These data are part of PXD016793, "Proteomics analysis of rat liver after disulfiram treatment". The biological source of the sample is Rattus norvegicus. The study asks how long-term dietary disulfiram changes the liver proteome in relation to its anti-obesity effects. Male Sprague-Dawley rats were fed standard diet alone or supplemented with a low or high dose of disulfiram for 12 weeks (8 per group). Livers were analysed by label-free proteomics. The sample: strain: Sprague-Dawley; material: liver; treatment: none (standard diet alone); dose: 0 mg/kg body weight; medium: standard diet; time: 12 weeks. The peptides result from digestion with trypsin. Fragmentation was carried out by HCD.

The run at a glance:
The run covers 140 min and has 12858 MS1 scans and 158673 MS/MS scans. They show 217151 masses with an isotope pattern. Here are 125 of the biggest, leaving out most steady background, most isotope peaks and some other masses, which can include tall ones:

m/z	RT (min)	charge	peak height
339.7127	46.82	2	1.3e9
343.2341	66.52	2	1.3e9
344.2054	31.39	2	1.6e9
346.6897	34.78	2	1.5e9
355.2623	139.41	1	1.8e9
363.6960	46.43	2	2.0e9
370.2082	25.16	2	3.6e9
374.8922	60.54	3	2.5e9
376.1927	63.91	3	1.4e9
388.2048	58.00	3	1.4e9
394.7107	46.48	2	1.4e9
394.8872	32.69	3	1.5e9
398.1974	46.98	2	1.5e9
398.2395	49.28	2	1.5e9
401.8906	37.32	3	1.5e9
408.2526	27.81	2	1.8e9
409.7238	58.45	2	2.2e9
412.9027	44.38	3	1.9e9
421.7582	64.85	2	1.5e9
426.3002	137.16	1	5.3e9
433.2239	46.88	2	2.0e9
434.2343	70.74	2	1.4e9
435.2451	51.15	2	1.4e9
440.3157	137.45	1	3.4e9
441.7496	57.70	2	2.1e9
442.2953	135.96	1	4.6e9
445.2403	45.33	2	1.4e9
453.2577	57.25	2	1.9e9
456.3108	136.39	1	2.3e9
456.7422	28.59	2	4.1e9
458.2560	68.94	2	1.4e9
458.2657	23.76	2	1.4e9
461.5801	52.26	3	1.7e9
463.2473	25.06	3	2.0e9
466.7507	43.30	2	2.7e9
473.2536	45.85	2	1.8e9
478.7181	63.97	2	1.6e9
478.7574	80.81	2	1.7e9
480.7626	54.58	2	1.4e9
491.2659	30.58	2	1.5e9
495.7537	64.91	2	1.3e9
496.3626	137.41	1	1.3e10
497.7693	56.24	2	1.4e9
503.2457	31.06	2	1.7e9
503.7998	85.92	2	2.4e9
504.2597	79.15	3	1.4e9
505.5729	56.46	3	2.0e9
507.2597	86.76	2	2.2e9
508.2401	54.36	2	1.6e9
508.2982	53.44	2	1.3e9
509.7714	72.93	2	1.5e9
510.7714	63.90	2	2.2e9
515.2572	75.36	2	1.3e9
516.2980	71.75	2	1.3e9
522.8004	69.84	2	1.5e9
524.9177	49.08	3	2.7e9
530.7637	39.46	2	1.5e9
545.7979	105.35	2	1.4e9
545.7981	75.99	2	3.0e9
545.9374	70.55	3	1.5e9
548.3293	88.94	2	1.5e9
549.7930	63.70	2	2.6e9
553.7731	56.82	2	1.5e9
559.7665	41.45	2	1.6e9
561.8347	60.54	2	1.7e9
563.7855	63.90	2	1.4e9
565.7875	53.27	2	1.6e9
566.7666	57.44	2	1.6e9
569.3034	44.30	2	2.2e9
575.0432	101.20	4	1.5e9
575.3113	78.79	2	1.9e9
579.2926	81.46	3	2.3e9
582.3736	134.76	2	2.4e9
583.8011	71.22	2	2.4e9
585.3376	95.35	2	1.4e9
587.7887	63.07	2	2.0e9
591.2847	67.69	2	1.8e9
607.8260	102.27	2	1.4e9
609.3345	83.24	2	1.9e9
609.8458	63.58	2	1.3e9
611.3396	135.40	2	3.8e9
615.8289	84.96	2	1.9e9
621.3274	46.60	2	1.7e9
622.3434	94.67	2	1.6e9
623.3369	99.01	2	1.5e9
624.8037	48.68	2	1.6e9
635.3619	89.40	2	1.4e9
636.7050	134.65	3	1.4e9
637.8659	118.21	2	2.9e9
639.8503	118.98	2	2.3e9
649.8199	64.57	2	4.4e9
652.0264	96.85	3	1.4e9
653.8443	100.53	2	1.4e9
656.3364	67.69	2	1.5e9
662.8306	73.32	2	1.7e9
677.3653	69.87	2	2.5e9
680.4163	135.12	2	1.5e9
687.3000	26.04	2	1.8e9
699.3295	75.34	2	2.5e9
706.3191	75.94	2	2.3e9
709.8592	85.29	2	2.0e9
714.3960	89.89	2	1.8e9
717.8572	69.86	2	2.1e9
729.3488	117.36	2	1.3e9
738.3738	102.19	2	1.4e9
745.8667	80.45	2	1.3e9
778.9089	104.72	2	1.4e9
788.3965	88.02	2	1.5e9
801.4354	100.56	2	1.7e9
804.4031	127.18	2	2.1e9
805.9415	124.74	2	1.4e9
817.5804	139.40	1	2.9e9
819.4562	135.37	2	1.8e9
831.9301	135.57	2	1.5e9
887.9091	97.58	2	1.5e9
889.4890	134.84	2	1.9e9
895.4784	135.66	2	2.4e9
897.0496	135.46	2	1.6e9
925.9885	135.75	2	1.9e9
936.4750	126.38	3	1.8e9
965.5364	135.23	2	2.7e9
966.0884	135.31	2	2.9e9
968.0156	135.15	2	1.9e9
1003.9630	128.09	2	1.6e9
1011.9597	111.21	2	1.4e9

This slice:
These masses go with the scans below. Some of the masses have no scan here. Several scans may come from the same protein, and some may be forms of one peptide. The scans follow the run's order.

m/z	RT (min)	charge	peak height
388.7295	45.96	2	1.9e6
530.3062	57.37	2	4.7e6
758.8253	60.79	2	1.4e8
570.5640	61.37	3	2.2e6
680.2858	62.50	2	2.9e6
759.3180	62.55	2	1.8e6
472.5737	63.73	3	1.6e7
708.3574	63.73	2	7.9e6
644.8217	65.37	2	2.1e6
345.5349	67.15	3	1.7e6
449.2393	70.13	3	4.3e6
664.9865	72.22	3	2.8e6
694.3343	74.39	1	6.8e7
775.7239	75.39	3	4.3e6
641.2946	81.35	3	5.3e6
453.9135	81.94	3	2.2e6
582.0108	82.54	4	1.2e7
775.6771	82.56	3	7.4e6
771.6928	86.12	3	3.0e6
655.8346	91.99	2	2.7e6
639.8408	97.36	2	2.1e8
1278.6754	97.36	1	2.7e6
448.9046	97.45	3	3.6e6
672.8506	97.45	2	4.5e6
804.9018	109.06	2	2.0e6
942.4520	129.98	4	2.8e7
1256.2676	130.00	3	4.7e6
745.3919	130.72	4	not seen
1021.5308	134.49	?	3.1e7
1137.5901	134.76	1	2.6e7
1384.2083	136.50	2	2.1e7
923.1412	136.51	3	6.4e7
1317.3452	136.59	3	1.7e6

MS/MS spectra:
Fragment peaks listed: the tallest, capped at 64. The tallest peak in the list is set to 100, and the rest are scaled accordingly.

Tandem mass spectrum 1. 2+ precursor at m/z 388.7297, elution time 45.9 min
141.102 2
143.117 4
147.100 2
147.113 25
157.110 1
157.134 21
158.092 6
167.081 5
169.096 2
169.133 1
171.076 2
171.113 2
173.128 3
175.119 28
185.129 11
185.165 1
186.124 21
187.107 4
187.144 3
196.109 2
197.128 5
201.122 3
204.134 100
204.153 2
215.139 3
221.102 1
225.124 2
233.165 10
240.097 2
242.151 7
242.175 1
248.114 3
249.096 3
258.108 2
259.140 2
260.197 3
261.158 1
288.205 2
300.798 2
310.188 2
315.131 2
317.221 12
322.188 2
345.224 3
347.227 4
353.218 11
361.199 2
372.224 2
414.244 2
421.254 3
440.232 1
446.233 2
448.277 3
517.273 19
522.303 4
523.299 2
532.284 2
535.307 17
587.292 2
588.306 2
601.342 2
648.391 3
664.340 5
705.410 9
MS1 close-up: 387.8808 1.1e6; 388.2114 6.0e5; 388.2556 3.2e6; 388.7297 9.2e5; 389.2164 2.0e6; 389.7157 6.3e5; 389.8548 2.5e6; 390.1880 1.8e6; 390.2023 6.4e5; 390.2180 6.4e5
Matched peaks: {"147.113": "y1 +K", "260.197": "y2 +L", "347.227": "y3 +S", "448.277": "y4 +T", "535.307": "y5 +S", "648.391": "y6 +I", "705.410": "y7 +G", "242.151": "b3 +AGI"}
Proposed peptide: AGISTSLK [0.99]
Protein: Macrophage scavenger receptor 1 (Msr1, D3ZDS2)

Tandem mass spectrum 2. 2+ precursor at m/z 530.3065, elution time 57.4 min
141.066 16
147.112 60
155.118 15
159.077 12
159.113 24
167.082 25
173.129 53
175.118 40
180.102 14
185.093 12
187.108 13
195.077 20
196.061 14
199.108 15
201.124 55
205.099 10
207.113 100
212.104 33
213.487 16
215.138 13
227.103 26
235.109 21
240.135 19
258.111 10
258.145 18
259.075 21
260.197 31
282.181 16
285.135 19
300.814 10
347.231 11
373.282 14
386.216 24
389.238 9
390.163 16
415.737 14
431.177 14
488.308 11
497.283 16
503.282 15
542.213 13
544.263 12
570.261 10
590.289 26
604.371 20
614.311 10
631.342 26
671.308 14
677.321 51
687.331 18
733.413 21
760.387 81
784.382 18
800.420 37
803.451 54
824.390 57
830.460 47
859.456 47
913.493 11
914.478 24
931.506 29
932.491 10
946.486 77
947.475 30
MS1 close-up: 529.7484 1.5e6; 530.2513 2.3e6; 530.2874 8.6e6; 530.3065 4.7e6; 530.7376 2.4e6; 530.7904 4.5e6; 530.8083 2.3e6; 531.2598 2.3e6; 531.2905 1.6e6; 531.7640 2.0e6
Matched peaks: {"147.112": "y1 +K", "260.197": "y2 +L", "373.282": "y3 +I", "488.308": "y4 +D", "803.451": "y7 +SVE", "931.506": "y8 +Q", "687.331": "b6", "800.420": "b7 +I", "913.493": "b8 +L", "914.478": "y8-NH3", "240.135": "b2-NH3"}
Proposed peptide: KQSVEDILK [0.90]
Protein: a variant or close relative of Phosphoglucomutase-1 (Pgm1, P38652)
Probably mixed in: LSVEQNLEK (2+, m/z 530.29): b2 201.124, y3 389.238, y4 503.282, y5 631.342, y6 760.387, y7 859.456, y8 946.486

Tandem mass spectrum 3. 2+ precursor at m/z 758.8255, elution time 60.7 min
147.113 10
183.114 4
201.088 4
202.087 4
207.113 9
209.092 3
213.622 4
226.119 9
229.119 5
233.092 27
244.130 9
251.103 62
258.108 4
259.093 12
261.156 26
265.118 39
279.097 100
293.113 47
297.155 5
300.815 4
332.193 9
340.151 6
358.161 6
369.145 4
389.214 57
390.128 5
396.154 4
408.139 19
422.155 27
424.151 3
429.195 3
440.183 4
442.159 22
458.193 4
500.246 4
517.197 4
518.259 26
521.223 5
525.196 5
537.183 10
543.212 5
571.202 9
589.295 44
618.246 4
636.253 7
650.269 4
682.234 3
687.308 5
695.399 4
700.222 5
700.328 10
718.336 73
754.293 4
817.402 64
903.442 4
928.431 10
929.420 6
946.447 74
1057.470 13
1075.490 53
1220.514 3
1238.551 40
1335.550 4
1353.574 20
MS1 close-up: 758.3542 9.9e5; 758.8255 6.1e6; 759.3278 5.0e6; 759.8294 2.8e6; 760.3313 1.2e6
Matched peaks: {"147.113": "y1 +K", "261.156": "y2 +N", "332.193": "y3 +A", "389.214": "y4 +G", "518.259": "y5 +E", "589.295": "y6 +A", "718.336": "y7 +E", "817.402": "y8 +V", "946.447": "y9 +E", "1075.490": "y10 +E", "1238.551": "y11 +Y", "1353.574": "y12 +D", "279.097": "b2 +YD", "442.159": "b3 +Y", "571.202": "b4 +E", "244.130": "y2-NH3", "500.246": "y5-H2O", "700.328": "y7-H2O", "928.431": "y9-H2O", "929.420": "y9-NH3", "1057.470": "y10-H2O", "424.151": "b3-H2O", "682.234": "b5-H2O", "251.103": "a2", "543.212": "a4", "201.088": "int(EA)", "229.119": "int(EV)", "258.108": "int(AEG)", "259.093": "int(EE)", "265.118": "int(YE-CO)", "293.113": "int(YE)", "340.151": "int(EEV-H2O)", "358.161": "int(EEV)", "390.128": "int(DYE-H2O)", "408.139": "int(DYE)", "422.155": "int(YEE)", "429.195": "int(EVEA)", "521.223": "int(YEEV)", "537.183": "int(DYEE)"}
Proposed peptide: YDYEEVEAEGANK [0.99]
Protein: Phosphoglucomutase-1 (Pgm1, P38652)

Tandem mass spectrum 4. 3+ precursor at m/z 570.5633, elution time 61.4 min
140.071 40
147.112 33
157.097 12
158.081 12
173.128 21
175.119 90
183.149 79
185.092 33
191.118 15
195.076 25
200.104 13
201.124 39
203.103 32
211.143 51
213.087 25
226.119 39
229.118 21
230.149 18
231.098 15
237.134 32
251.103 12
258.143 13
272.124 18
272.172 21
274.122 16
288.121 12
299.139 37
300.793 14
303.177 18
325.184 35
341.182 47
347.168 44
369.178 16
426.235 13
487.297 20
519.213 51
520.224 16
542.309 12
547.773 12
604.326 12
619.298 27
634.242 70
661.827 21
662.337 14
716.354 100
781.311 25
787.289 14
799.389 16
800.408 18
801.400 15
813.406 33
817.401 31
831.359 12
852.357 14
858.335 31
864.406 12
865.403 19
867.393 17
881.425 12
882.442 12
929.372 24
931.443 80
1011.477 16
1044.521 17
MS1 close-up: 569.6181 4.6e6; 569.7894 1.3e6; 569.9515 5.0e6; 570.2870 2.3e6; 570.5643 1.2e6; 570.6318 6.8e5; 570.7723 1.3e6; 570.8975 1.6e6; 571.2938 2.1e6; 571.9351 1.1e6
Matched peaks: {"175.119": "y1 +R", "347.168": "y3 +GD", "519.213": "y5 +GD", "634.242": "y6 +D", "781.311": "y7 +F", "852.357": "y8 +A", "787.289": "b7", "858.335": "b8 +A", "929.372": "b9 +A", "251.103": "y5-H2O^2", "200.104": "int(GAA)"}
Proposed peptide: SGEH(+57.02)DFGAAFDGDGDR [0.30]; (+57.02)-SGEHDFGAAFDGDGDR [0.05]
Protein: Phosphoglucomutase-1 (Pgm1, P38652), if the peptide is right

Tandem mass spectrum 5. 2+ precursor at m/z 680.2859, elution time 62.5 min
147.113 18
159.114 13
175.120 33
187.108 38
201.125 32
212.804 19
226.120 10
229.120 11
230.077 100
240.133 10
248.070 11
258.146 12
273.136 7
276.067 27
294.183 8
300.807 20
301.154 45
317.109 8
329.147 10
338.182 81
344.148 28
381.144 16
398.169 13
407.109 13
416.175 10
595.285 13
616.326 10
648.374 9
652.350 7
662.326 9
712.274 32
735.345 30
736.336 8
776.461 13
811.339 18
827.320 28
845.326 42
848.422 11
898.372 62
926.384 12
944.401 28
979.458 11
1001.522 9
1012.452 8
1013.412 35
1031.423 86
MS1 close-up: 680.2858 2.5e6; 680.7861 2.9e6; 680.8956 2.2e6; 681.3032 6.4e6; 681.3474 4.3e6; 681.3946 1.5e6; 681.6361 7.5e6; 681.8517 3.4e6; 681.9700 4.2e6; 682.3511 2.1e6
Matched peaks: {"175.120": "y1 +R", "338.182": "y2 +Y", "845.326": "y5 +C(+57.02)EW(+31.99)", "944.401": "y6 +V", "1031.423": "y7 +S", "230.077": "b3 +GGD", "329.147": "b4 +V", "416.175": "b5 +S", "827.320": "y5-H2O", "926.384": "y6-H2O", "1013.412": "y7-H2O", "398.169": "b5-H2O", "159.114": "int(VS-CO)", "187.108": "int(VS)"}
Proposed peptide: GGDVSVC(+57.02)EW(+31.99)YR [0.85]
Protein: Cytochrome c oxidase subunit 6B1 (Cox6b1, A6JA04)

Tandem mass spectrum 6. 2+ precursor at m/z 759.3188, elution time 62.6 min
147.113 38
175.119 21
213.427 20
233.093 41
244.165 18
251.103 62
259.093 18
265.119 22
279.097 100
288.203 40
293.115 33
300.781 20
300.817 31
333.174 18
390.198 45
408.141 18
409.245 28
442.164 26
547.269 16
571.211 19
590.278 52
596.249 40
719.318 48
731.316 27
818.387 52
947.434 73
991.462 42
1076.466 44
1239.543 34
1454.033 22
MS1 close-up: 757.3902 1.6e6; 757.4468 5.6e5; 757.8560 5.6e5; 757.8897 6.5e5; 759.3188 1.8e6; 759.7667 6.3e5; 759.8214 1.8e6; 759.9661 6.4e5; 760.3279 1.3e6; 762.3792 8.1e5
Relative to scan 3, the neutral mass is about 0.99 Da heavier. The peaks in common include scan 3's b2, b3, b4 and y1. Moved by the same mass: that scan's y3 to 333.174, y4 to 390.198, y6 to 590.278, y7 to 719.318, y8 to 818.387.
Matched peaks: {"147.113": "y1 +K", "333.174": "y3 +AN(+0.98)", "390.198": "y4 +G", "590.278": "y6 +AE", "719.318": "y7 +E", "818.387": "y8 +V", "947.434": "y9 +E", "1076.466": "y10 +E", "1239.543": "y11 +Y", "279.097": "b2 +YD", "442.164": "b3 +Y", "571.211": "b4 +E", "251.103": "a2", "259.093": "int(EE)", "265.119": "int(YE-CO)", "293.115": "int(YE)", "408.141": "int(DYE)"}
Proposed peptide: YDYEEVEAEGAN(+0.98)K [0.98]
Protein: Phosphoglucomutase-1 (Pgm1, P38652)

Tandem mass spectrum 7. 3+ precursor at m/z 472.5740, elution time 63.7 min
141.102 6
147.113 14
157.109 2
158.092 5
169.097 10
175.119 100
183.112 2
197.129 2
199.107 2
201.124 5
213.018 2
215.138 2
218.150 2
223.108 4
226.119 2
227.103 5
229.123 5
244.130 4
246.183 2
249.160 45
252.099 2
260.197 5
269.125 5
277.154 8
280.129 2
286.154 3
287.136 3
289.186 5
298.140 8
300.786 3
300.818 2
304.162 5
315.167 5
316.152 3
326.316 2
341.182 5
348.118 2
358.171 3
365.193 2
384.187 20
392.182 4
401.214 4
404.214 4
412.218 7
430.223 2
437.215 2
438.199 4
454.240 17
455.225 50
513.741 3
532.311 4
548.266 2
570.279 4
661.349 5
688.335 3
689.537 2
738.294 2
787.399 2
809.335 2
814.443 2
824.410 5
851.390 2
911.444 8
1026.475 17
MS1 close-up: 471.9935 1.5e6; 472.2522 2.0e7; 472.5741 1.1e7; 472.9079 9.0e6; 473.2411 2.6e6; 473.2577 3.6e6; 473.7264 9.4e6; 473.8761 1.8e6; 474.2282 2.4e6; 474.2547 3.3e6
Matched peaks: {"147.113": "y1 +K", "218.150": "y2 +A", "289.186": "y3 +A", "404.214": "y4 +D", "532.311": "y5 +K", "661.349": "y6 +E", "824.410": "y7 +Y", "911.444": "y8 +S", "1026.475": "y9 +D", "513.741": "y9^2", "570.279": "y10^2 +I", "277.154": "b2 +LY", "201.124": "y2-NH3", "249.160": "a2", "298.140": "int(IDS-H2O)", "315.167": "int(KDA)", "316.152": "int(IDS)", "392.182": "int(YID)"}
Proposed peptide: LYIDSYEKDAAK [0.99]
Protein: Phosphoglucomutase-1 (Pgm1, P38652)

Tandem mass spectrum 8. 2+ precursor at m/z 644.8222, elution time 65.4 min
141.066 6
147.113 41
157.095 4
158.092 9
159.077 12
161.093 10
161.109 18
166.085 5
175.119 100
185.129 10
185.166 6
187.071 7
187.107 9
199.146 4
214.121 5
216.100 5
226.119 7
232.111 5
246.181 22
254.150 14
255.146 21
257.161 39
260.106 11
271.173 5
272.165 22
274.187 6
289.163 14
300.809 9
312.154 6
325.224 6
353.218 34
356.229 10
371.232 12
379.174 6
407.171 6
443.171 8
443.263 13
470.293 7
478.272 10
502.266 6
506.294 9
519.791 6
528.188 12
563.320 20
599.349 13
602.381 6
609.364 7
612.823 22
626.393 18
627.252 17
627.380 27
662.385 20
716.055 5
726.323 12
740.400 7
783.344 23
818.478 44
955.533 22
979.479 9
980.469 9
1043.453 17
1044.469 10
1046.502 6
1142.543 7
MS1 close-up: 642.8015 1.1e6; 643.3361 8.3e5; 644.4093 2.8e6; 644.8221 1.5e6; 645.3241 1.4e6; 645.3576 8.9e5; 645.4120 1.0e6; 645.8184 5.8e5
Matched peaks: {"147.113": "y1 +K", "246.181": "y2 +V", "506.294": "y4 +PY", "563.320": "y5 +G", "662.385": "y6 +V", "818.478": "y8 +GV", "955.533": "y9 +H", "478.272": "y9^2", "187.071": "b2 +DA", "528.188": "b5 +M(+15.99)HG", "627.252": "b6 +V", "726.323": "b7 +V", "783.344": "b8 +G", "1043.453": "b10 +PY", "1142.543": "b11 +V", "159.077": "a2", "612.823": "precursor-CH4SO^2", "254.150": "int(VGP)", "353.218": "int(VVGP)"}
Proposed peptide: DAM(+15.99)HGVVGPYVK [0.99]
Protein: Phosphoglucomutase-1 (Pgm1, P38652)

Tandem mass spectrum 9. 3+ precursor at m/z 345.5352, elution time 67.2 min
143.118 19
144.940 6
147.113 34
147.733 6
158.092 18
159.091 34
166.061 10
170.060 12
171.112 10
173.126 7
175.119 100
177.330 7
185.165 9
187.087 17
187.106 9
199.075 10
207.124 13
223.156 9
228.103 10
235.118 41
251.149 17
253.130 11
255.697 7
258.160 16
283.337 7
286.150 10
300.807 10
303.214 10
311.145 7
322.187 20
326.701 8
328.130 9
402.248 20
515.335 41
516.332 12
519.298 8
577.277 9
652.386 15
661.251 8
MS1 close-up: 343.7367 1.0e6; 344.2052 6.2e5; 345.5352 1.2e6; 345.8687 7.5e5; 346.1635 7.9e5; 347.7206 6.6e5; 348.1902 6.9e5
Matched peaks: {"175.119": "y1 +R", "402.248": "y3 +VQ", "515.335": "y4 +L", "652.386": "y5 +H", "326.701": "y5^2", "286.150": "b2 +VW", "158.092": "y1-NH3", "258.160": "a2", "207.124": "int(PH-CO)", "223.156": "int(HL-CO)", "235.118": "int(PH)", "251.149": "int(HL)", "159.091": "imm(W)"}
Proposed peptide: VWPHLVQR [0.98]
Protein: FAD-dependent oxidoreductase domain-containing protein 1 (Foxred1, A6JYJ8)

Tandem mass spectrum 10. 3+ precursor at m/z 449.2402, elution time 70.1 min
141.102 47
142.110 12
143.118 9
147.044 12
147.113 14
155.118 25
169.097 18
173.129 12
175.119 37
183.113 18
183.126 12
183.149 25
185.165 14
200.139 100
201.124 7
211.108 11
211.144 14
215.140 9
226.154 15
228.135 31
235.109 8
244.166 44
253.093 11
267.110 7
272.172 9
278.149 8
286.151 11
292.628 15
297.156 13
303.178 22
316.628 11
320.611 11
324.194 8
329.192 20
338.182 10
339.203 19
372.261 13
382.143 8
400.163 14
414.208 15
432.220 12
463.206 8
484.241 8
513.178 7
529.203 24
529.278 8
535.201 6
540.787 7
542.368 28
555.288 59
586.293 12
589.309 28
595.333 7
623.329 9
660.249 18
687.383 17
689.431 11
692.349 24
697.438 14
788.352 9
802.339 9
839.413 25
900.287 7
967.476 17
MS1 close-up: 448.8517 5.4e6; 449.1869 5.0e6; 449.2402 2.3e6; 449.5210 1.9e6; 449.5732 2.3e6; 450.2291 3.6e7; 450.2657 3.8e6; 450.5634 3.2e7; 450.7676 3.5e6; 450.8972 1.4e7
Matched peaks: {"175.119": "y1 +R", "272.172": "y2 +P", "329.192": "y3 +G", "555.288": "y5 +PE", "278.149": "y5^2", "692.349": "y6 +H", "839.413": "y7 +F", "967.476": "y8 +Q", "484.241": "y8^2", "540.787": "y9^2 +L", "589.309": "y10^2 +P", "169.097": "b2 +AP", "586.293": "b11^2", "141.102": "a2", "339.203": "int(PLQ)", "623.329": "int(PLQFH)"}
Proposed peptide: APPLQFHPEGPR [0.99]
Protein: Amine oxidase (Q7TP38)
Probably mixed in: FDHEMFGLKPK (3+, m/z 450.23): y1 147.113, y2 244.166, y3 372.261, b3 400.163, b4 529.203, y5 542.368, b5 660.249, y6 689.431

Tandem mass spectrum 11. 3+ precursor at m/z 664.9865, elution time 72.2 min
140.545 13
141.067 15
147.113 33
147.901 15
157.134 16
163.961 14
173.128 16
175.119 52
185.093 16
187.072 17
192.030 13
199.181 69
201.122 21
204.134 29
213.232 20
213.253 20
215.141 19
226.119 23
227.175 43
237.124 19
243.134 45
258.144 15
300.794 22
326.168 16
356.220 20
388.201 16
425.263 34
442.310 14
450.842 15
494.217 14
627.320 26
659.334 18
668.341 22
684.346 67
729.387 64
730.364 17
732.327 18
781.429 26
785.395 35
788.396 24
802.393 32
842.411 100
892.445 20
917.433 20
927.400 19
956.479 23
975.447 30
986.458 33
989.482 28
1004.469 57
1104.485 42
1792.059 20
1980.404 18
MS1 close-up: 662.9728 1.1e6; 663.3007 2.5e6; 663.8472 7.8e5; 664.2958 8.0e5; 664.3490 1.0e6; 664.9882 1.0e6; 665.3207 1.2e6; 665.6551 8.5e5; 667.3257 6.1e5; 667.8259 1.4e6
Matched peaks: {"175.119": "y1 +R", "425.263": "y3 +HI", "627.320": "y5 +SD", "684.346": "y6 +G", "785.395": "y7 +T", "842.411": "y8 +G", "989.482": "y9 +F", "442.310": "b4", "788.396": "b7 +C(+57.02)GE", "917.433": "b8 +E", "1004.469": "b9 +S", "986.458": "b9-H2O"}
Proposed peptide: KLSLC(+57.02)GEESFGTGSDHIR [0.99]
Protein: Phosphoglucomutase-1 (Pgm1, P38652)

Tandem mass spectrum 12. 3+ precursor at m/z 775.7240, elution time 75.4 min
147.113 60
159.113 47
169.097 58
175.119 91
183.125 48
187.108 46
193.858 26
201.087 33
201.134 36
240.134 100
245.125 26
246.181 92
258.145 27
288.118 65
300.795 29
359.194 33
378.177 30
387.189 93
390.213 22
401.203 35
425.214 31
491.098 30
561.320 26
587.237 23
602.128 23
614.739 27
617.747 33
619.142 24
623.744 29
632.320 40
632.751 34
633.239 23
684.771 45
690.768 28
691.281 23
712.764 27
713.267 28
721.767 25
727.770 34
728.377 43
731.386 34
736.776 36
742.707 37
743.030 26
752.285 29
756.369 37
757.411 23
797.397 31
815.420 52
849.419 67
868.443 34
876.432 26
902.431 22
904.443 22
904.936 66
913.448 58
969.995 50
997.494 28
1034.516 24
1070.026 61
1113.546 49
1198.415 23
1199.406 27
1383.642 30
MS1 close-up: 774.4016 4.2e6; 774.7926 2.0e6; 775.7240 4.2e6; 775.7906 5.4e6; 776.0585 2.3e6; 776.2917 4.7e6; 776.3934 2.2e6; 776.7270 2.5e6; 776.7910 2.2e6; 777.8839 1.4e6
Matched peaks: {"147.113": "y1 +K", "246.181": "y2 +V", "632.320": "y5 +EQE", "731.386": "y6 +V", "868.443": "y7 +H", "997.494": "y8 +E", "1383.642": "y11 +EEQ", "756.369": "y12^2 +K", "849.419": "y14^2 +SV", "913.448": "y15^2 +Q", "969.995": "y16^2 +I", "1034.516": "y17^2 +E", "1070.026": "y18^2 +A", "1113.546": "y19^2 +S", "187.108": "b2 +VS", "258.145": "b3 +A", "387.189": "b4 +E", "904.443": "y15-H2O^2", "904.936": "y15-NH3^2", "169.097": "b2-H2O", "240.134": "b3-H2O", "797.397": "b8-NH3", "159.113": "a2", "359.194": "a4", "201.087": "int(AE)", "288.118": "int(SAE)", "401.203": "int(SAEI)"}
Proposed peptide: VSAEIQSVKEEQEHVEQEVK [0.99]
Protein: Macrophage scavenger receptor 1 (Msr1, D3ZDS2)

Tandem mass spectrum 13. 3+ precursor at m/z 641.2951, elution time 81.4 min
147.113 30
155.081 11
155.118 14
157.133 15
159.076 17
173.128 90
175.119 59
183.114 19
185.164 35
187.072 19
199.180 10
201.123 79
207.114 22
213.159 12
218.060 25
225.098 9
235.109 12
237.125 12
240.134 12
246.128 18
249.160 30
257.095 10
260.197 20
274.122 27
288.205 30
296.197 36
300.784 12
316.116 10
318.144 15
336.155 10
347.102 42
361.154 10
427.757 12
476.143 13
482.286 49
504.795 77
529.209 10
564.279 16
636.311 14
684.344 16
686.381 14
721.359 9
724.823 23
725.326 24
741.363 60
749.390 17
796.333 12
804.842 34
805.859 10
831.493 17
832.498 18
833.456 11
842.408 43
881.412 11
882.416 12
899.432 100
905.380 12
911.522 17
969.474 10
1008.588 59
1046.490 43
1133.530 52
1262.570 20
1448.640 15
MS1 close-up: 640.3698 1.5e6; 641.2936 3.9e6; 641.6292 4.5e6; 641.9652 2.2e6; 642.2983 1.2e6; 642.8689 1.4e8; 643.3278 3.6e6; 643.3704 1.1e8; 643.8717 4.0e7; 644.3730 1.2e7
Matched peaks: {"175.119": "y1 +R", "288.205": "y2 +I", "482.286": "y3 +H(+57.02)", "684.344": "y5 +SD", "741.363": "y6 +G", "842.408": "y7 +T", "899.432": "y8 +G", "1046.490": "y9 +F", "1133.530": "y10 +S", "1262.570": "y11 +E", "1448.640": "y13 +GE", "724.823": "y13^2", "804.842": "y14^2 +C(+57.02)", "201.123": "b2 +LS", "881.412": "y8-H2O", "882.416": "y8-NH3", "796.333": "y14-NH3^2", "183.114": "b2-H2O", "296.197": "b3-H2O", "173.128": "a2", "159.076": "int(GT)", "187.072": "int(GE)", "207.114": "int(SF-CO)", "218.060": "int(C(+57.02)G)", "235.109": "int(SF)", "246.128": "int(LC(+57.02)-CO)", "274.122": "int(LC(+57.02))", "316.116": "int(GEE)", "347.102": "int(C(+57.02)GE)", "361.154": "int(SLC(+57.02))", "476.143": "int(C(+57.02)GEE)", "725.326": "y13^2 iso1"}
Proposed peptide: LSLC(+57.02)GEESFGTGSDH(+57.02)IR [0.90]
Protein: Phosphoglucomutase-1 (Pgm1, P38652)

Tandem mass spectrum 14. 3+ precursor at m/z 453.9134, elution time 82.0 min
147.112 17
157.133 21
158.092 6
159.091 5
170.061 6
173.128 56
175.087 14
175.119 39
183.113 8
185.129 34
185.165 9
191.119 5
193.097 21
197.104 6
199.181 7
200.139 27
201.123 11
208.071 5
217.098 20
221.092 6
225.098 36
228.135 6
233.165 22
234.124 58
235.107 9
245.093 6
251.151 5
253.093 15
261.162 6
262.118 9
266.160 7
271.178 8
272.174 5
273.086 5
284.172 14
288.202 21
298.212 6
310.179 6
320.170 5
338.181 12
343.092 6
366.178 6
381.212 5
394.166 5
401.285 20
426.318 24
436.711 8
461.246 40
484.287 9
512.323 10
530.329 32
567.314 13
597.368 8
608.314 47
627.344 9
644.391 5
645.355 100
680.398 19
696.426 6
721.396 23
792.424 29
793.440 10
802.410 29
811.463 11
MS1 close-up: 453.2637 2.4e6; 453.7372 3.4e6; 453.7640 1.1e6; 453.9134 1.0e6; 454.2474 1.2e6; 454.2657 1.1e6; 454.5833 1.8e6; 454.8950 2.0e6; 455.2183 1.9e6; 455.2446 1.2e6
Matched peaks: {"147.112": "y1 +K", "284.172": "y2 +H", "484.287": "y4 +TV", "597.368": "y5 +L", "811.463": "y7 +DV", "201.123": "b2 +SL", "266.160": "y2-H2O", "183.113": "b2-H2O", "173.128": "a2"}
Proposed peptide: SLGYQDVLTVHK [0.90]
Protein: Macrophage scavenger receptor 1 (Msr1, D3ZDS2)
Probably mixed in: NFDEILR (2+, m/z 453.74): y1 175.119, b2 262.118, y2 288.202, y3 401.285, y4 530.329, y5 645.355, y6 792.424

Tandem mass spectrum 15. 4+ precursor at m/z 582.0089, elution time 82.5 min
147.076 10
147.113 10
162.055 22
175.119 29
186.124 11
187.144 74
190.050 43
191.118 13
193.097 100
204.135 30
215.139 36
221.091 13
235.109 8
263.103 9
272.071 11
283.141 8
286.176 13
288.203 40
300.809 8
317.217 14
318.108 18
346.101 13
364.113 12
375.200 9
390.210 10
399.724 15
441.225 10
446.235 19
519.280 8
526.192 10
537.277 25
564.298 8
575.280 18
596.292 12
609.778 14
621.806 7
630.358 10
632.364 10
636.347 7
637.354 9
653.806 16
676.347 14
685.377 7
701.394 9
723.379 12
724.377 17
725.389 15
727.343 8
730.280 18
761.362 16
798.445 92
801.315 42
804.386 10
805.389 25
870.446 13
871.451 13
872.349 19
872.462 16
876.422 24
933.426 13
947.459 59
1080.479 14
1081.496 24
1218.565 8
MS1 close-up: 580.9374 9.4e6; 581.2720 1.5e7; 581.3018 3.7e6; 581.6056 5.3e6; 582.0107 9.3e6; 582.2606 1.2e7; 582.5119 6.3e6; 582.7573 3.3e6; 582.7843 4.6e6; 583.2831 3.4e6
Matched peaks: {"147.113": "y1 +K", "204.135": "y2 +G", "317.217": "y3 +L", "596.292": "y11^2", "653.806": "y12^2 +D", "727.343": "y13^2 +F", "526.192": "b5", "730.280": "b7 +FG", "801.315": "b8 +A", "872.349": "b9 +A", "186.124": "y2-H2O", "621.806": "y12-CH4SO^2"}
Proposed peptide: SGEHDFGAAFDGDGDRNM(+15.99)ILGK [0.90]
Protein: Phosphoglucomutase-1 (Pgm1, P38652)
Probably mixed in: GYGFVHFETQEAAER (3+, m/z 580.94): y1 175.119, b2 221.091, y3 375.200, y4 446.235, y5 575.280, y7 804.386, y8 933.426

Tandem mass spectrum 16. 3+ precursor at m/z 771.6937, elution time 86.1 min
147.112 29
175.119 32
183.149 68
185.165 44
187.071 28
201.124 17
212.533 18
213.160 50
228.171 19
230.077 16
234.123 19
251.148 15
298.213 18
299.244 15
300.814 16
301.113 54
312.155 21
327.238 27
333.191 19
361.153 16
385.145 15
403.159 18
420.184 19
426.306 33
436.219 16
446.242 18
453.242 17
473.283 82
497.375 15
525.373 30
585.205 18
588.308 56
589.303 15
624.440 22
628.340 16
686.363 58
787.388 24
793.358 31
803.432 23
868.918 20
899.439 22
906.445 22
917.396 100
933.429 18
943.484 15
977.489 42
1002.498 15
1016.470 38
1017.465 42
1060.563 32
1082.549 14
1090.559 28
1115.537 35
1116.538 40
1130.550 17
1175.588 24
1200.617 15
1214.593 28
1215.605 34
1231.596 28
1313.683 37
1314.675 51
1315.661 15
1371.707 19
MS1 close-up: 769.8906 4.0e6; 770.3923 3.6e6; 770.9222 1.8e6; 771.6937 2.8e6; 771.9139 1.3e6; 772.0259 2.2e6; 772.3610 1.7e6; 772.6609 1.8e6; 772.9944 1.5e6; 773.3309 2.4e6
Matched peaks: {"175.119": "y1 +R", "473.283": "y4 +QGL", "588.308": "y5 +N(+0.98)", "803.432": "y7 +SK", "1060.563": "y10 +GSI", "1175.588": "y11 +D", "1371.707": "y13 +PV", "686.363": "y13^2", "787.388": "y15^2 +SD", "868.918": "y16^2 +Y", "933.429": "y17^2 +E", "187.071": "b2 +AD", "301.113": "b3 +N", "312.155": "int(DPV)"}
Proposed peptide: ADNFEYSDPVDGSISKN(+0.98)QGLR [0.95]
Protein: Phosphoglucomutase-1 (Pgm1, P38652)

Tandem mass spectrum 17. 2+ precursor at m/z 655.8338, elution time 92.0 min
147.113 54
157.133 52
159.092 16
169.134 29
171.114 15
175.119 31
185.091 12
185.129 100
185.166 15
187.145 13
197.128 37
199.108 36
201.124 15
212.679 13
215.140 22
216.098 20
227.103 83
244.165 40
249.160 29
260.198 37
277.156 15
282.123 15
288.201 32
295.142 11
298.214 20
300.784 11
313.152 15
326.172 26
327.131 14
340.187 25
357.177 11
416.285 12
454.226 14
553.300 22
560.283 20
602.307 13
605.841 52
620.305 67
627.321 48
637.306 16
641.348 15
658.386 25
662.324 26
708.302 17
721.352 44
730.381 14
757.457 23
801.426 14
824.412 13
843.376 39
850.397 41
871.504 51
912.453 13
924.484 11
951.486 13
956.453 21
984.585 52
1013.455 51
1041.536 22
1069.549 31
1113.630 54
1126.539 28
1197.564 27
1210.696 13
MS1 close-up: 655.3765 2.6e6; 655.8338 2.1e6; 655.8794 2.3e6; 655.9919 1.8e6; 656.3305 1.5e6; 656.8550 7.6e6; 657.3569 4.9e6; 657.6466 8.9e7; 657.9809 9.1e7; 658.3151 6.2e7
Matched peaks: {"147.113": "y1 +K", "620.305": "y5", "721.352": "y6 +T", "850.397": "y7 +E", "1013.455": "y8 +Y", "1126.539": "y9 +L", "1197.564": "y10 +A", "185.129": "b2 +IA", "298.214": "b3 +L", "157.133": "a2", "357.177": "int(TPTG)", "159.092": "imm(W)"}
Proposed peptide: IALYETPTGW(+31.99)K [0.85]
Protein: a variant or close relative of Phosphoglucomutase-1 (Pgm1, P38652)

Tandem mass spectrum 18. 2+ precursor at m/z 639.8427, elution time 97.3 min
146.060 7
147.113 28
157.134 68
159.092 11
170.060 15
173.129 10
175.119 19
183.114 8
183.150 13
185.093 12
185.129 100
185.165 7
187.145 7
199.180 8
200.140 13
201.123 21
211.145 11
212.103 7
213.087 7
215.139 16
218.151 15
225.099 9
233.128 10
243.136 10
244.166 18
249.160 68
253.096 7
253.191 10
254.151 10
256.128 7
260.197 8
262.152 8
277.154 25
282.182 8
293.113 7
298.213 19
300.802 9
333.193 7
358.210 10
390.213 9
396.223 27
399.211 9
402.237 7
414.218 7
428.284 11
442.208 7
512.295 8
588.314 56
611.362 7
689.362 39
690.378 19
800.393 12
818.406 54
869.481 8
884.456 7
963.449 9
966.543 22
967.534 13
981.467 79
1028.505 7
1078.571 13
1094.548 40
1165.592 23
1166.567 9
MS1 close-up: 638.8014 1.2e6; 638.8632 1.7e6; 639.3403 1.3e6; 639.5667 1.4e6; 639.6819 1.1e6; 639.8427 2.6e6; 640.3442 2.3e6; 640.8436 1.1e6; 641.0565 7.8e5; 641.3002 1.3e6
Against scan 17, this peptide measures about 31.98 Da lighter. Shared peaks include scan 17's b2, b3 and y1. Shifted by that mass: scan 17's y5 to 588.314, y6 to 689.362, y7 to 818.406, y8 to 981.467, y9 to 1094.548.
Matched peaks: {"147.113": "y1 +K", "333.193": "y2 +W", "390.213": "y3 +G", "588.314": "y5 +PT", "689.362": "y6 +T", "818.406": "y7 +E", "981.467": "y8 +Y", "1094.548": "y9 +L", "1165.592": "y10 +A", "185.129": "b2 +IA", "298.213": "b3 +L", "800.393": "y7-H2O", "963.449": "y8-H2O", "157.134": "a2", "249.160": "int(LY-CO)", "256.128": "int(PTG)", "277.154": "int(LY)", "293.113": "int(YE)", "442.208": "int(PTGW)", "159.092": "imm(W)"}
Proposed peptide: IALYETPTGWK [0.99]
Protein: a variant or close relative of Phosphoglucomutase-1 (Pgm1, P38652)

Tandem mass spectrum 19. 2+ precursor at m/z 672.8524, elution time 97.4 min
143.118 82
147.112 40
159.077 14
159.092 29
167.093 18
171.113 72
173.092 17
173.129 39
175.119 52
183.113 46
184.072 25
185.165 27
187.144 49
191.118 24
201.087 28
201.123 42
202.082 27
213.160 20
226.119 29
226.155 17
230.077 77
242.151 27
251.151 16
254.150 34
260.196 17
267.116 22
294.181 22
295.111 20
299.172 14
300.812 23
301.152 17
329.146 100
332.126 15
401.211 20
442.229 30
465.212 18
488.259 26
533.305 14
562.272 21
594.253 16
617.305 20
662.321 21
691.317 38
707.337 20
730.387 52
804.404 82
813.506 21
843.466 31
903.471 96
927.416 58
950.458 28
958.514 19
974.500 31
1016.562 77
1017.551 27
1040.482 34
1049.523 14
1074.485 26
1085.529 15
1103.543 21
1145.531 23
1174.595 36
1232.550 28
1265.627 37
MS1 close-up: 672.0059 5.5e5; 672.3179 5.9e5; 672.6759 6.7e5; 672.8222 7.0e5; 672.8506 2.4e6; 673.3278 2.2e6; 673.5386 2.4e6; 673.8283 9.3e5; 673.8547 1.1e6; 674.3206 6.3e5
Matched peaks: {"147.112": "y1 +K", "294.181": "y2 +F", "488.259": "y4 +GH", "617.305": "y5 +E", "730.387": "y6 +L", "843.466": "y7 +I", "974.500": "y8 +M", "1103.543": "y9 +E", "1174.595": "y10 +A", "171.113": "b2 +AV", "242.151": "b3 +A", "1085.529": "y9-H2O", "143.118": "a2", "332.126": "int(AEM)"}
Proposed peptide: AVAEMILEGHFK [0.99]
Protein: FAD-dependent oxidoreductase domain-containing protein 1 (Foxred1, A6JYJ8)

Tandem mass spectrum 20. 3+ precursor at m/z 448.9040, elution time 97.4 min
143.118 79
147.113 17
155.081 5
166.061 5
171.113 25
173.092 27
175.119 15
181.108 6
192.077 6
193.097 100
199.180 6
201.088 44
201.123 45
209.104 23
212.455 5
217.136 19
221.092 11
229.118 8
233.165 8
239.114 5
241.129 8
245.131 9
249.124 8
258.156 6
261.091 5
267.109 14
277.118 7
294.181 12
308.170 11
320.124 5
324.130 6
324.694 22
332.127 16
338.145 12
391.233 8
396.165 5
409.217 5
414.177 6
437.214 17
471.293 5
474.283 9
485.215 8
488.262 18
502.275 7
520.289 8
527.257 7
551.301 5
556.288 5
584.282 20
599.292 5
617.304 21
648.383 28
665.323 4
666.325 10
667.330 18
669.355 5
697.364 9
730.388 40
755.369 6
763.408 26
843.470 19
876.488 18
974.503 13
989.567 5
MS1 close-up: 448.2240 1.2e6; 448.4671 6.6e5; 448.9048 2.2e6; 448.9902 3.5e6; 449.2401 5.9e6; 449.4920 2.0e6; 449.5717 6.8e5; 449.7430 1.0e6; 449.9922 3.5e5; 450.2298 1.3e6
The same neutral mass as scan 19, at another charge and at about the same time. Shared peaks include that scan's b2, y1, y2, y4, y5, y6, y7 and y8.
Matched peaks: {"147.113": "y1 +K", "294.181": "y2 +F", "488.262": "y4 +GH", "617.304": "y5 +E", "730.388": "y6 +L", "843.470": "y7 +I", "974.503": "y8 +M", "171.113": "b2 +AV", "599.292": "y5-H2O", "143.118": "a2", "324.130": "int(EGH)", "332.127": "int(AEM)", "437.214": "int(LEGH)"}
Proposed peptide: AVAEMILEGHFK [0.99]
Protein: FAD-dependent oxidoreductase domain-containing protein 1 (Foxred1, A6JYJ8)

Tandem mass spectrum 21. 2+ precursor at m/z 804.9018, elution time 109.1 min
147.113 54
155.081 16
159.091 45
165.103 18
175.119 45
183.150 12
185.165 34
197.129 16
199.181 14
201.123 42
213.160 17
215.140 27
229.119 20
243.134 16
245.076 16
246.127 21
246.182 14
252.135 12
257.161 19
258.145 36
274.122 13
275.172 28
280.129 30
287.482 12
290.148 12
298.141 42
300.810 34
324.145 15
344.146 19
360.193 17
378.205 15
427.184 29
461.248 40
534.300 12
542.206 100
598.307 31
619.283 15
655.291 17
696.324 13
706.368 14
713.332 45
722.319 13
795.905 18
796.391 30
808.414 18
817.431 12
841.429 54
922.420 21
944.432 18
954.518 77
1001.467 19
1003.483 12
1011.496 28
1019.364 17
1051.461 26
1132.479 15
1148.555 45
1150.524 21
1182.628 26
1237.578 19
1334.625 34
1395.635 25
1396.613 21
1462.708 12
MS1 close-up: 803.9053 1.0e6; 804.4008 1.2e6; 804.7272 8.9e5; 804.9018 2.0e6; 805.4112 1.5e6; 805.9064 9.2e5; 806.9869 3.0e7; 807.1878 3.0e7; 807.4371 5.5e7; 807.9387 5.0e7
Matched peaks: {"147.113": "y1 +K", "275.172": "y2 +Q", "461.248": "y3 +W", "598.307": "y4 +H", "713.332": "y5 +D", "841.429": "y6 +K", "954.518": "y7 +L", "534.300": "y8^2 +I", "1182.628": "y9 +D", "298.141": "b3 +(-17.03)-QSV", "427.184": "b4 +E", "542.206": "b5 +D", "655.291": "b6 +I", "1011.496": "b9 +LKD", "1148.555": "b10 +H", "1334.625": "b11 +W", "1462.708": "b12 +Q", "257.161": "y2-H2O", "258.145": "y2-NH3", "280.129": "b3-H2O", "795.905": "precursor-H2O^2", "796.391": "precursor-NH3^2", "201.123": "int(VE-CO)", "229.119": "int(VE)", "245.076": "int(ED)", "324.145": "int(HW)", "344.146": "int(VED)", "159.091": "imm(W)"}
Proposed peptide: (-17.03)-QSVEDILKDHWQK [0.99]
Protein: a variant or close relative of Phosphoglucomutase-1 (Pgm1, P38652)

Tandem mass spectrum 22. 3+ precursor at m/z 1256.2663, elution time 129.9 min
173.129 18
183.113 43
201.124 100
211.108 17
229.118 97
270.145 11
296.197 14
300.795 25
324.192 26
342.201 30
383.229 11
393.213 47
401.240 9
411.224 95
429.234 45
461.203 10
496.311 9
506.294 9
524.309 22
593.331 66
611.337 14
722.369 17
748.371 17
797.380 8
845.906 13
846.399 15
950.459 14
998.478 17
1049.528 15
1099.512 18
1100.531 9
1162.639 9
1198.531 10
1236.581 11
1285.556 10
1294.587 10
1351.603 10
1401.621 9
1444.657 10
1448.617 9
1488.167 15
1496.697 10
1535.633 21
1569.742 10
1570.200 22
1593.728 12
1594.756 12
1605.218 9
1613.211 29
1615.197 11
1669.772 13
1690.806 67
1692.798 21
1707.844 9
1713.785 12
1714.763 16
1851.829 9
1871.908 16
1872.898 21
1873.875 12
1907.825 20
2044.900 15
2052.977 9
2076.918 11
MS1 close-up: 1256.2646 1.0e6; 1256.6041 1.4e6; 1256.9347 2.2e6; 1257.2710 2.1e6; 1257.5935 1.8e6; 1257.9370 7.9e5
Matched peaks: {"593.331": "y5", "722.369": "y6 +E", "998.478": "y8 +FE", "1099.512": "y9 +T", "1236.581": "y10 +H", "1496.697": "y12 +PY", "1593.728": "y13 +P", "797.380": "y13^2", "1690.806": "y14 +P", "845.906": "y14^2", "1907.825": "y16 +GC(+57.02)", "2044.900": "y17 +H", "1444.657": "y24^2", "1488.167": "y25^2 +S", "1569.742": "y26^2 +Y", "1613.211": "y27^2 +S", "1669.772": "y28^2 +I", "229.118": "b2 +EV", "342.201": "b3 +L", "429.234": "b4 +S", "211.108": "b2-H2O", "324.192": "b3-H2O", "411.224": "b4-H2O", "524.309": "b5-H2O", "611.337": "b6-H2O", "1049.528": "b10-H2O", "950.459": "b17-NH3^2", "201.124": "a2", "401.240": "a4"}
Proposed peptide: EVLSISYSSTNLEWLHGC(+57.02)PPPYHTFEEPSYVK [0.99]
Protein: Cytochrome c oxidase subunit 1 (Mt-co1, P05503)

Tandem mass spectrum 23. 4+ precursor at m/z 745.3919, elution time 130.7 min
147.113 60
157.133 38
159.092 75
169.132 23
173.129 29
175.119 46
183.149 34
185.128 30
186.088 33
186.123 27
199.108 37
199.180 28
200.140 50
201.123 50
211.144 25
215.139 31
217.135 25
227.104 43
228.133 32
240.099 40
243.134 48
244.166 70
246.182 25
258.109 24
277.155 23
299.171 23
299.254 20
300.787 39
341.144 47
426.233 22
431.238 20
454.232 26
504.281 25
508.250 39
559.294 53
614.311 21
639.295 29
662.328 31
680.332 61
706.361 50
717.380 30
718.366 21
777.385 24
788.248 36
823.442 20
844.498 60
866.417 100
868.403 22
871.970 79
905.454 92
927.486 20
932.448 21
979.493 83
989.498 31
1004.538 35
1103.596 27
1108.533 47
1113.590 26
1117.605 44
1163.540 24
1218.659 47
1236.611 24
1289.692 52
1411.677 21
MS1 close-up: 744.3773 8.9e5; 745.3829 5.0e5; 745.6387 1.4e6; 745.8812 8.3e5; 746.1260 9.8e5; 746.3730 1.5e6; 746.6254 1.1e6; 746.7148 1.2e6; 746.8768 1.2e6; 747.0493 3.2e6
Matched peaks: {"147.113": "y1 +K", "244.166": "y2 +P", "504.281": "y4 +PY", "844.498": "y7 +ALR", "1117.605": "y9 +C(+57.02)I", "1218.659": "y10 +T", "1289.692": "y11 +A", "823.442": "y14^2 +ENI", "871.970": "y15^2 +P", "680.332": "b6", "866.417": "b7 +W", "979.493": "b8 +L", "1108.533": "b9 +E", "1236.611": "b10 +Q", "927.486": "y16-NH3^2", "662.328": "b6-H2O", "186.123": "a2", "299.171": "int(NIA)", "341.144": "int(PEN)", "159.092": "imm(W)"}
Proposed peptide: NVDHTLWLEQPENIATC(+57.02)IALRPYPK [0.90]
Protein: peptidyl-tRNA hydrolase (Ptrhd1, D3ZBG6)

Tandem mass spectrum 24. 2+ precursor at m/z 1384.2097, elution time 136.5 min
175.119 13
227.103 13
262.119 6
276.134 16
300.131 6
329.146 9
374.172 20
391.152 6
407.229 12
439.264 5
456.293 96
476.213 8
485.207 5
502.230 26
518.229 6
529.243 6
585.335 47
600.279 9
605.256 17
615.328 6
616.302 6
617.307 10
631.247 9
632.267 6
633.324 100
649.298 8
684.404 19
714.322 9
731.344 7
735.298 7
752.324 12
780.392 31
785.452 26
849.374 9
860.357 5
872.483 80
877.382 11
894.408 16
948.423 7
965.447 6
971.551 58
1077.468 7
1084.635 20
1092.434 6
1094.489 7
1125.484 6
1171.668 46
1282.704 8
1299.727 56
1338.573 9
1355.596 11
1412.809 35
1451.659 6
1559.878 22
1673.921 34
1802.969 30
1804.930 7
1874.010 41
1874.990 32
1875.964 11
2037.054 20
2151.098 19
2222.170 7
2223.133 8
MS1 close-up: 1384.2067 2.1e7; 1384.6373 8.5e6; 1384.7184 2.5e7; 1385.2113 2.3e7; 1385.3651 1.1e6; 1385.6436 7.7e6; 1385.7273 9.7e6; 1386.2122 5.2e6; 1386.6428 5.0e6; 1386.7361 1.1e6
Matched peaks: {"175.119": "y1 +R", "456.293": "y4 +PAL", "585.335": "y5 +E", "684.404": "y6 +V", "785.452": "y7 +T", "872.483": "y8 +S", "971.551": "y9 +V", "1084.635": "y10 +I", "1171.668": "y11 +S", "1299.727": "y12 +Q", "1412.809": "y13 +I", "1559.878": "y14 +F", "1673.921": "y15 +N", "1802.969": "y16 +E", "1874.010": "y17 +A", "2037.054": "y18 +Y", "2151.098": "y19 +N", "617.307": "b6", "731.344": "b7 +N", "894.408": "b8 +Y", "965.447": "b9 +A", "1094.489": "b10 +E", "1355.596": "b12 +NF", "439.264": "y4-NH3", "1282.704": "y12-NH3", "529.243": "b5-NH3", "600.279": "b6-NH3", "714.322": "b7-NH3", "877.382": "b8-NH3", "948.423": "b9-NH3", "1077.468": "b10-NH3", "1338.573": "b12-NH3", "1451.659": "b13-NH3", "227.103": "int(EP)", "262.119": "int(NF)", "276.134": "int(FQ)", "300.131": "int(QGN)"}
Proposed peptide: VFQGNANYAENFIQSIVSTVEPALR [0.99]
Protein: Phosphoglucomutase-1 (Pgm1, P38652)

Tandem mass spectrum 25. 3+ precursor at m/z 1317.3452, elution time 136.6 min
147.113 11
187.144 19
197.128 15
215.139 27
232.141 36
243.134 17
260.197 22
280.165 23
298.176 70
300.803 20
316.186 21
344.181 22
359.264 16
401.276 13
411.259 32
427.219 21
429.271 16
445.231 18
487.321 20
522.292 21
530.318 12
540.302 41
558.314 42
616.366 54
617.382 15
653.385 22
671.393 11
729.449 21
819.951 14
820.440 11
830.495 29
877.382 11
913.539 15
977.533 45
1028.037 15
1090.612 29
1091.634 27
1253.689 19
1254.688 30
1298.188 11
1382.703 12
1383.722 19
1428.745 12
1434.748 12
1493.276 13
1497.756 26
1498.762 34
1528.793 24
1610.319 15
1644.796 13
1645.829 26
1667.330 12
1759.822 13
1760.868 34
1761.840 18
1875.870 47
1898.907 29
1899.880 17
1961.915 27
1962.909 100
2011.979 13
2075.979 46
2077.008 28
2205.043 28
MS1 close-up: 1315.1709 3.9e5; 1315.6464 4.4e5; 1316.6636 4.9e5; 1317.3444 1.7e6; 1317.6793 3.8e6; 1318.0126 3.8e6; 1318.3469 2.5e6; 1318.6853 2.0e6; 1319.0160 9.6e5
Matched peaks: {"232.141": "y2 +GR", "819.951": "y16^2", "1028.037": "y20^2", "1298.188": "y25^2", "1428.745": "y27^2 +NF", "1493.276": "y28^2 +E", "1528.793": "y29^2 +A", "1610.319": "y30^2 +Y", "1667.330": "y31^2 +N", "877.382": "b8-NH3"}
Proposed peptide: VFQGNANYAENFIQSIVSTVEPALRQEATLVVGGDGR [0.90]
Protein: Phosphoglucomutase-1 (Pgm1, P38652)
Probably mixed in: LTTIELSDDFDEYIM(+15.99)TIEQVIK (2+, m/z 1316.66): y1 147.113, b2 215.139, y2 260.197, b3 316.186, y3 359.264, y4 487.321, b6 671.393, y6 729.449, y7 830.495, y9 1090.612, y11 1382.703, y13 1644.796, y14 1759.822

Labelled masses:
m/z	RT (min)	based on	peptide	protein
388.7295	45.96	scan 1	AGISTSLK	Msr1
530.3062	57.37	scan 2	KQSVEDILK	a variant or close relative of Pgm1
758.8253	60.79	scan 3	YDYEEVEAEGANK	Pgm1
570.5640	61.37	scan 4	SGEH(+57.02)DFGAAFDGDGDR (only a guess)	Pgm1, if the peptide is right
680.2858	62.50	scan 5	GGDVSVC(+57.02)EW(+31.99)YR	Cox6b1
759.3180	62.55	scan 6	YDYEEVEAEGAN(+0.98)K	Pgm1
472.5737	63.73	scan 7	LYIDSYEKDAAK	Pgm1
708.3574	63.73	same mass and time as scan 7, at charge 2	LYIDSYEKDAAK	Pgm1
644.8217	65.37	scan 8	DAM(+15.99)HGVVGPYVK	Pgm1
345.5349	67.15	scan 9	VWPHLVQR	Foxred1
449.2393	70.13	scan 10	APPLQFHPEGPR	Amine oxidase (Q7TP38)
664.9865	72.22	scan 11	KLSLC(+57.02)GEESFGTGSDHIR	Pgm1
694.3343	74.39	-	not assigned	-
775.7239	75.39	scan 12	VSAEIQSVKEEQEHVEQEVK	Msr1
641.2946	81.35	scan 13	LSLC(+57.02)GEESFGTGSDH(+57.02)IR	Pgm1
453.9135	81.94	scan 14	SLGYQDVLTVHK	Msr1
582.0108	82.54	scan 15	SGEHDFGAAFDGDGDRNM(+15.99)ILGK	Pgm1
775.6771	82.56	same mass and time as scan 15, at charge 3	SGEHDFGAAFDGDGDRNM(+15.99)ILGK	Pgm1
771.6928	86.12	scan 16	ADNFEYSDPVDGSISKN(+0.98)QGLR	Pgm1
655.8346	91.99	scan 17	IALYETPTGW(+31.99)K	a variant or close relative of Pgm1
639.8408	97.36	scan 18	IALYETPTGWK	a variant or close relative of Pgm1
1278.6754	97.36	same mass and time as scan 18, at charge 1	IALYETPTGWK	a variant or close relative of Pgm1
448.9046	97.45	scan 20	AVAEMILEGHFK	Foxred1
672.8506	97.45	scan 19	AVAEMILEGHFK	Foxred1
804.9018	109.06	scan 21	(-17.03)-QSVEDILKDHWQK	a variant or close relative of Pgm1
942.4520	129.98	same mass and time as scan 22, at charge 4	EVLSISYSSTNLEWLHGC(+57.02)PPPYHTFEEPSYVK	Mt-co1
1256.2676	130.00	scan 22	EVLSISYSSTNLEWLHGC(+57.02)PPPYHTFEEPSYVK	Mt-co1
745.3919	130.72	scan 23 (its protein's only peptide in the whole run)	NVDHTLWLEQPENIATC(+57.02)IALRPYPK	Ptrhd1 (rests on one peptide)
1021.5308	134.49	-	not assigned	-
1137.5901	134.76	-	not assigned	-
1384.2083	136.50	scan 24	VFQGNANYAENFIQSIVSTVEPALR	Pgm1
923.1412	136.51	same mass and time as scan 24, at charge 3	VFQGNANYAENFIQSIVSTVEPALR	Pgm1
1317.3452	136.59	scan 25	VFQGNANYAENFIQSIVSTVEPALRQEATLVVGGDGR	Pgm1

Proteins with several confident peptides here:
- Scans 1, 12 and 14: 3 peptides of Macrophage scavenger receptor 1 (Msr1, D3ZDS2). These scans cover residues 255-274, 377-384 and 426-437 of its 541 residues.
- Scans 2, 3, 6, 7, 8, 11, 13, 15, 16, 17, 18, 21, 24 and 25: 12 peptides of Phosphoglucomutase-1 (Pgm1, P38652) or of its close relatives. Scan 4 may belong here too.
- Scans 9, 19 and 20: 2 peptides of FAD-dependent oxidoreductase domain-containing protein 1 (Foxred1, A6JYJ8). These scans cover residues 388-395 and 452-463 of its 487 residues.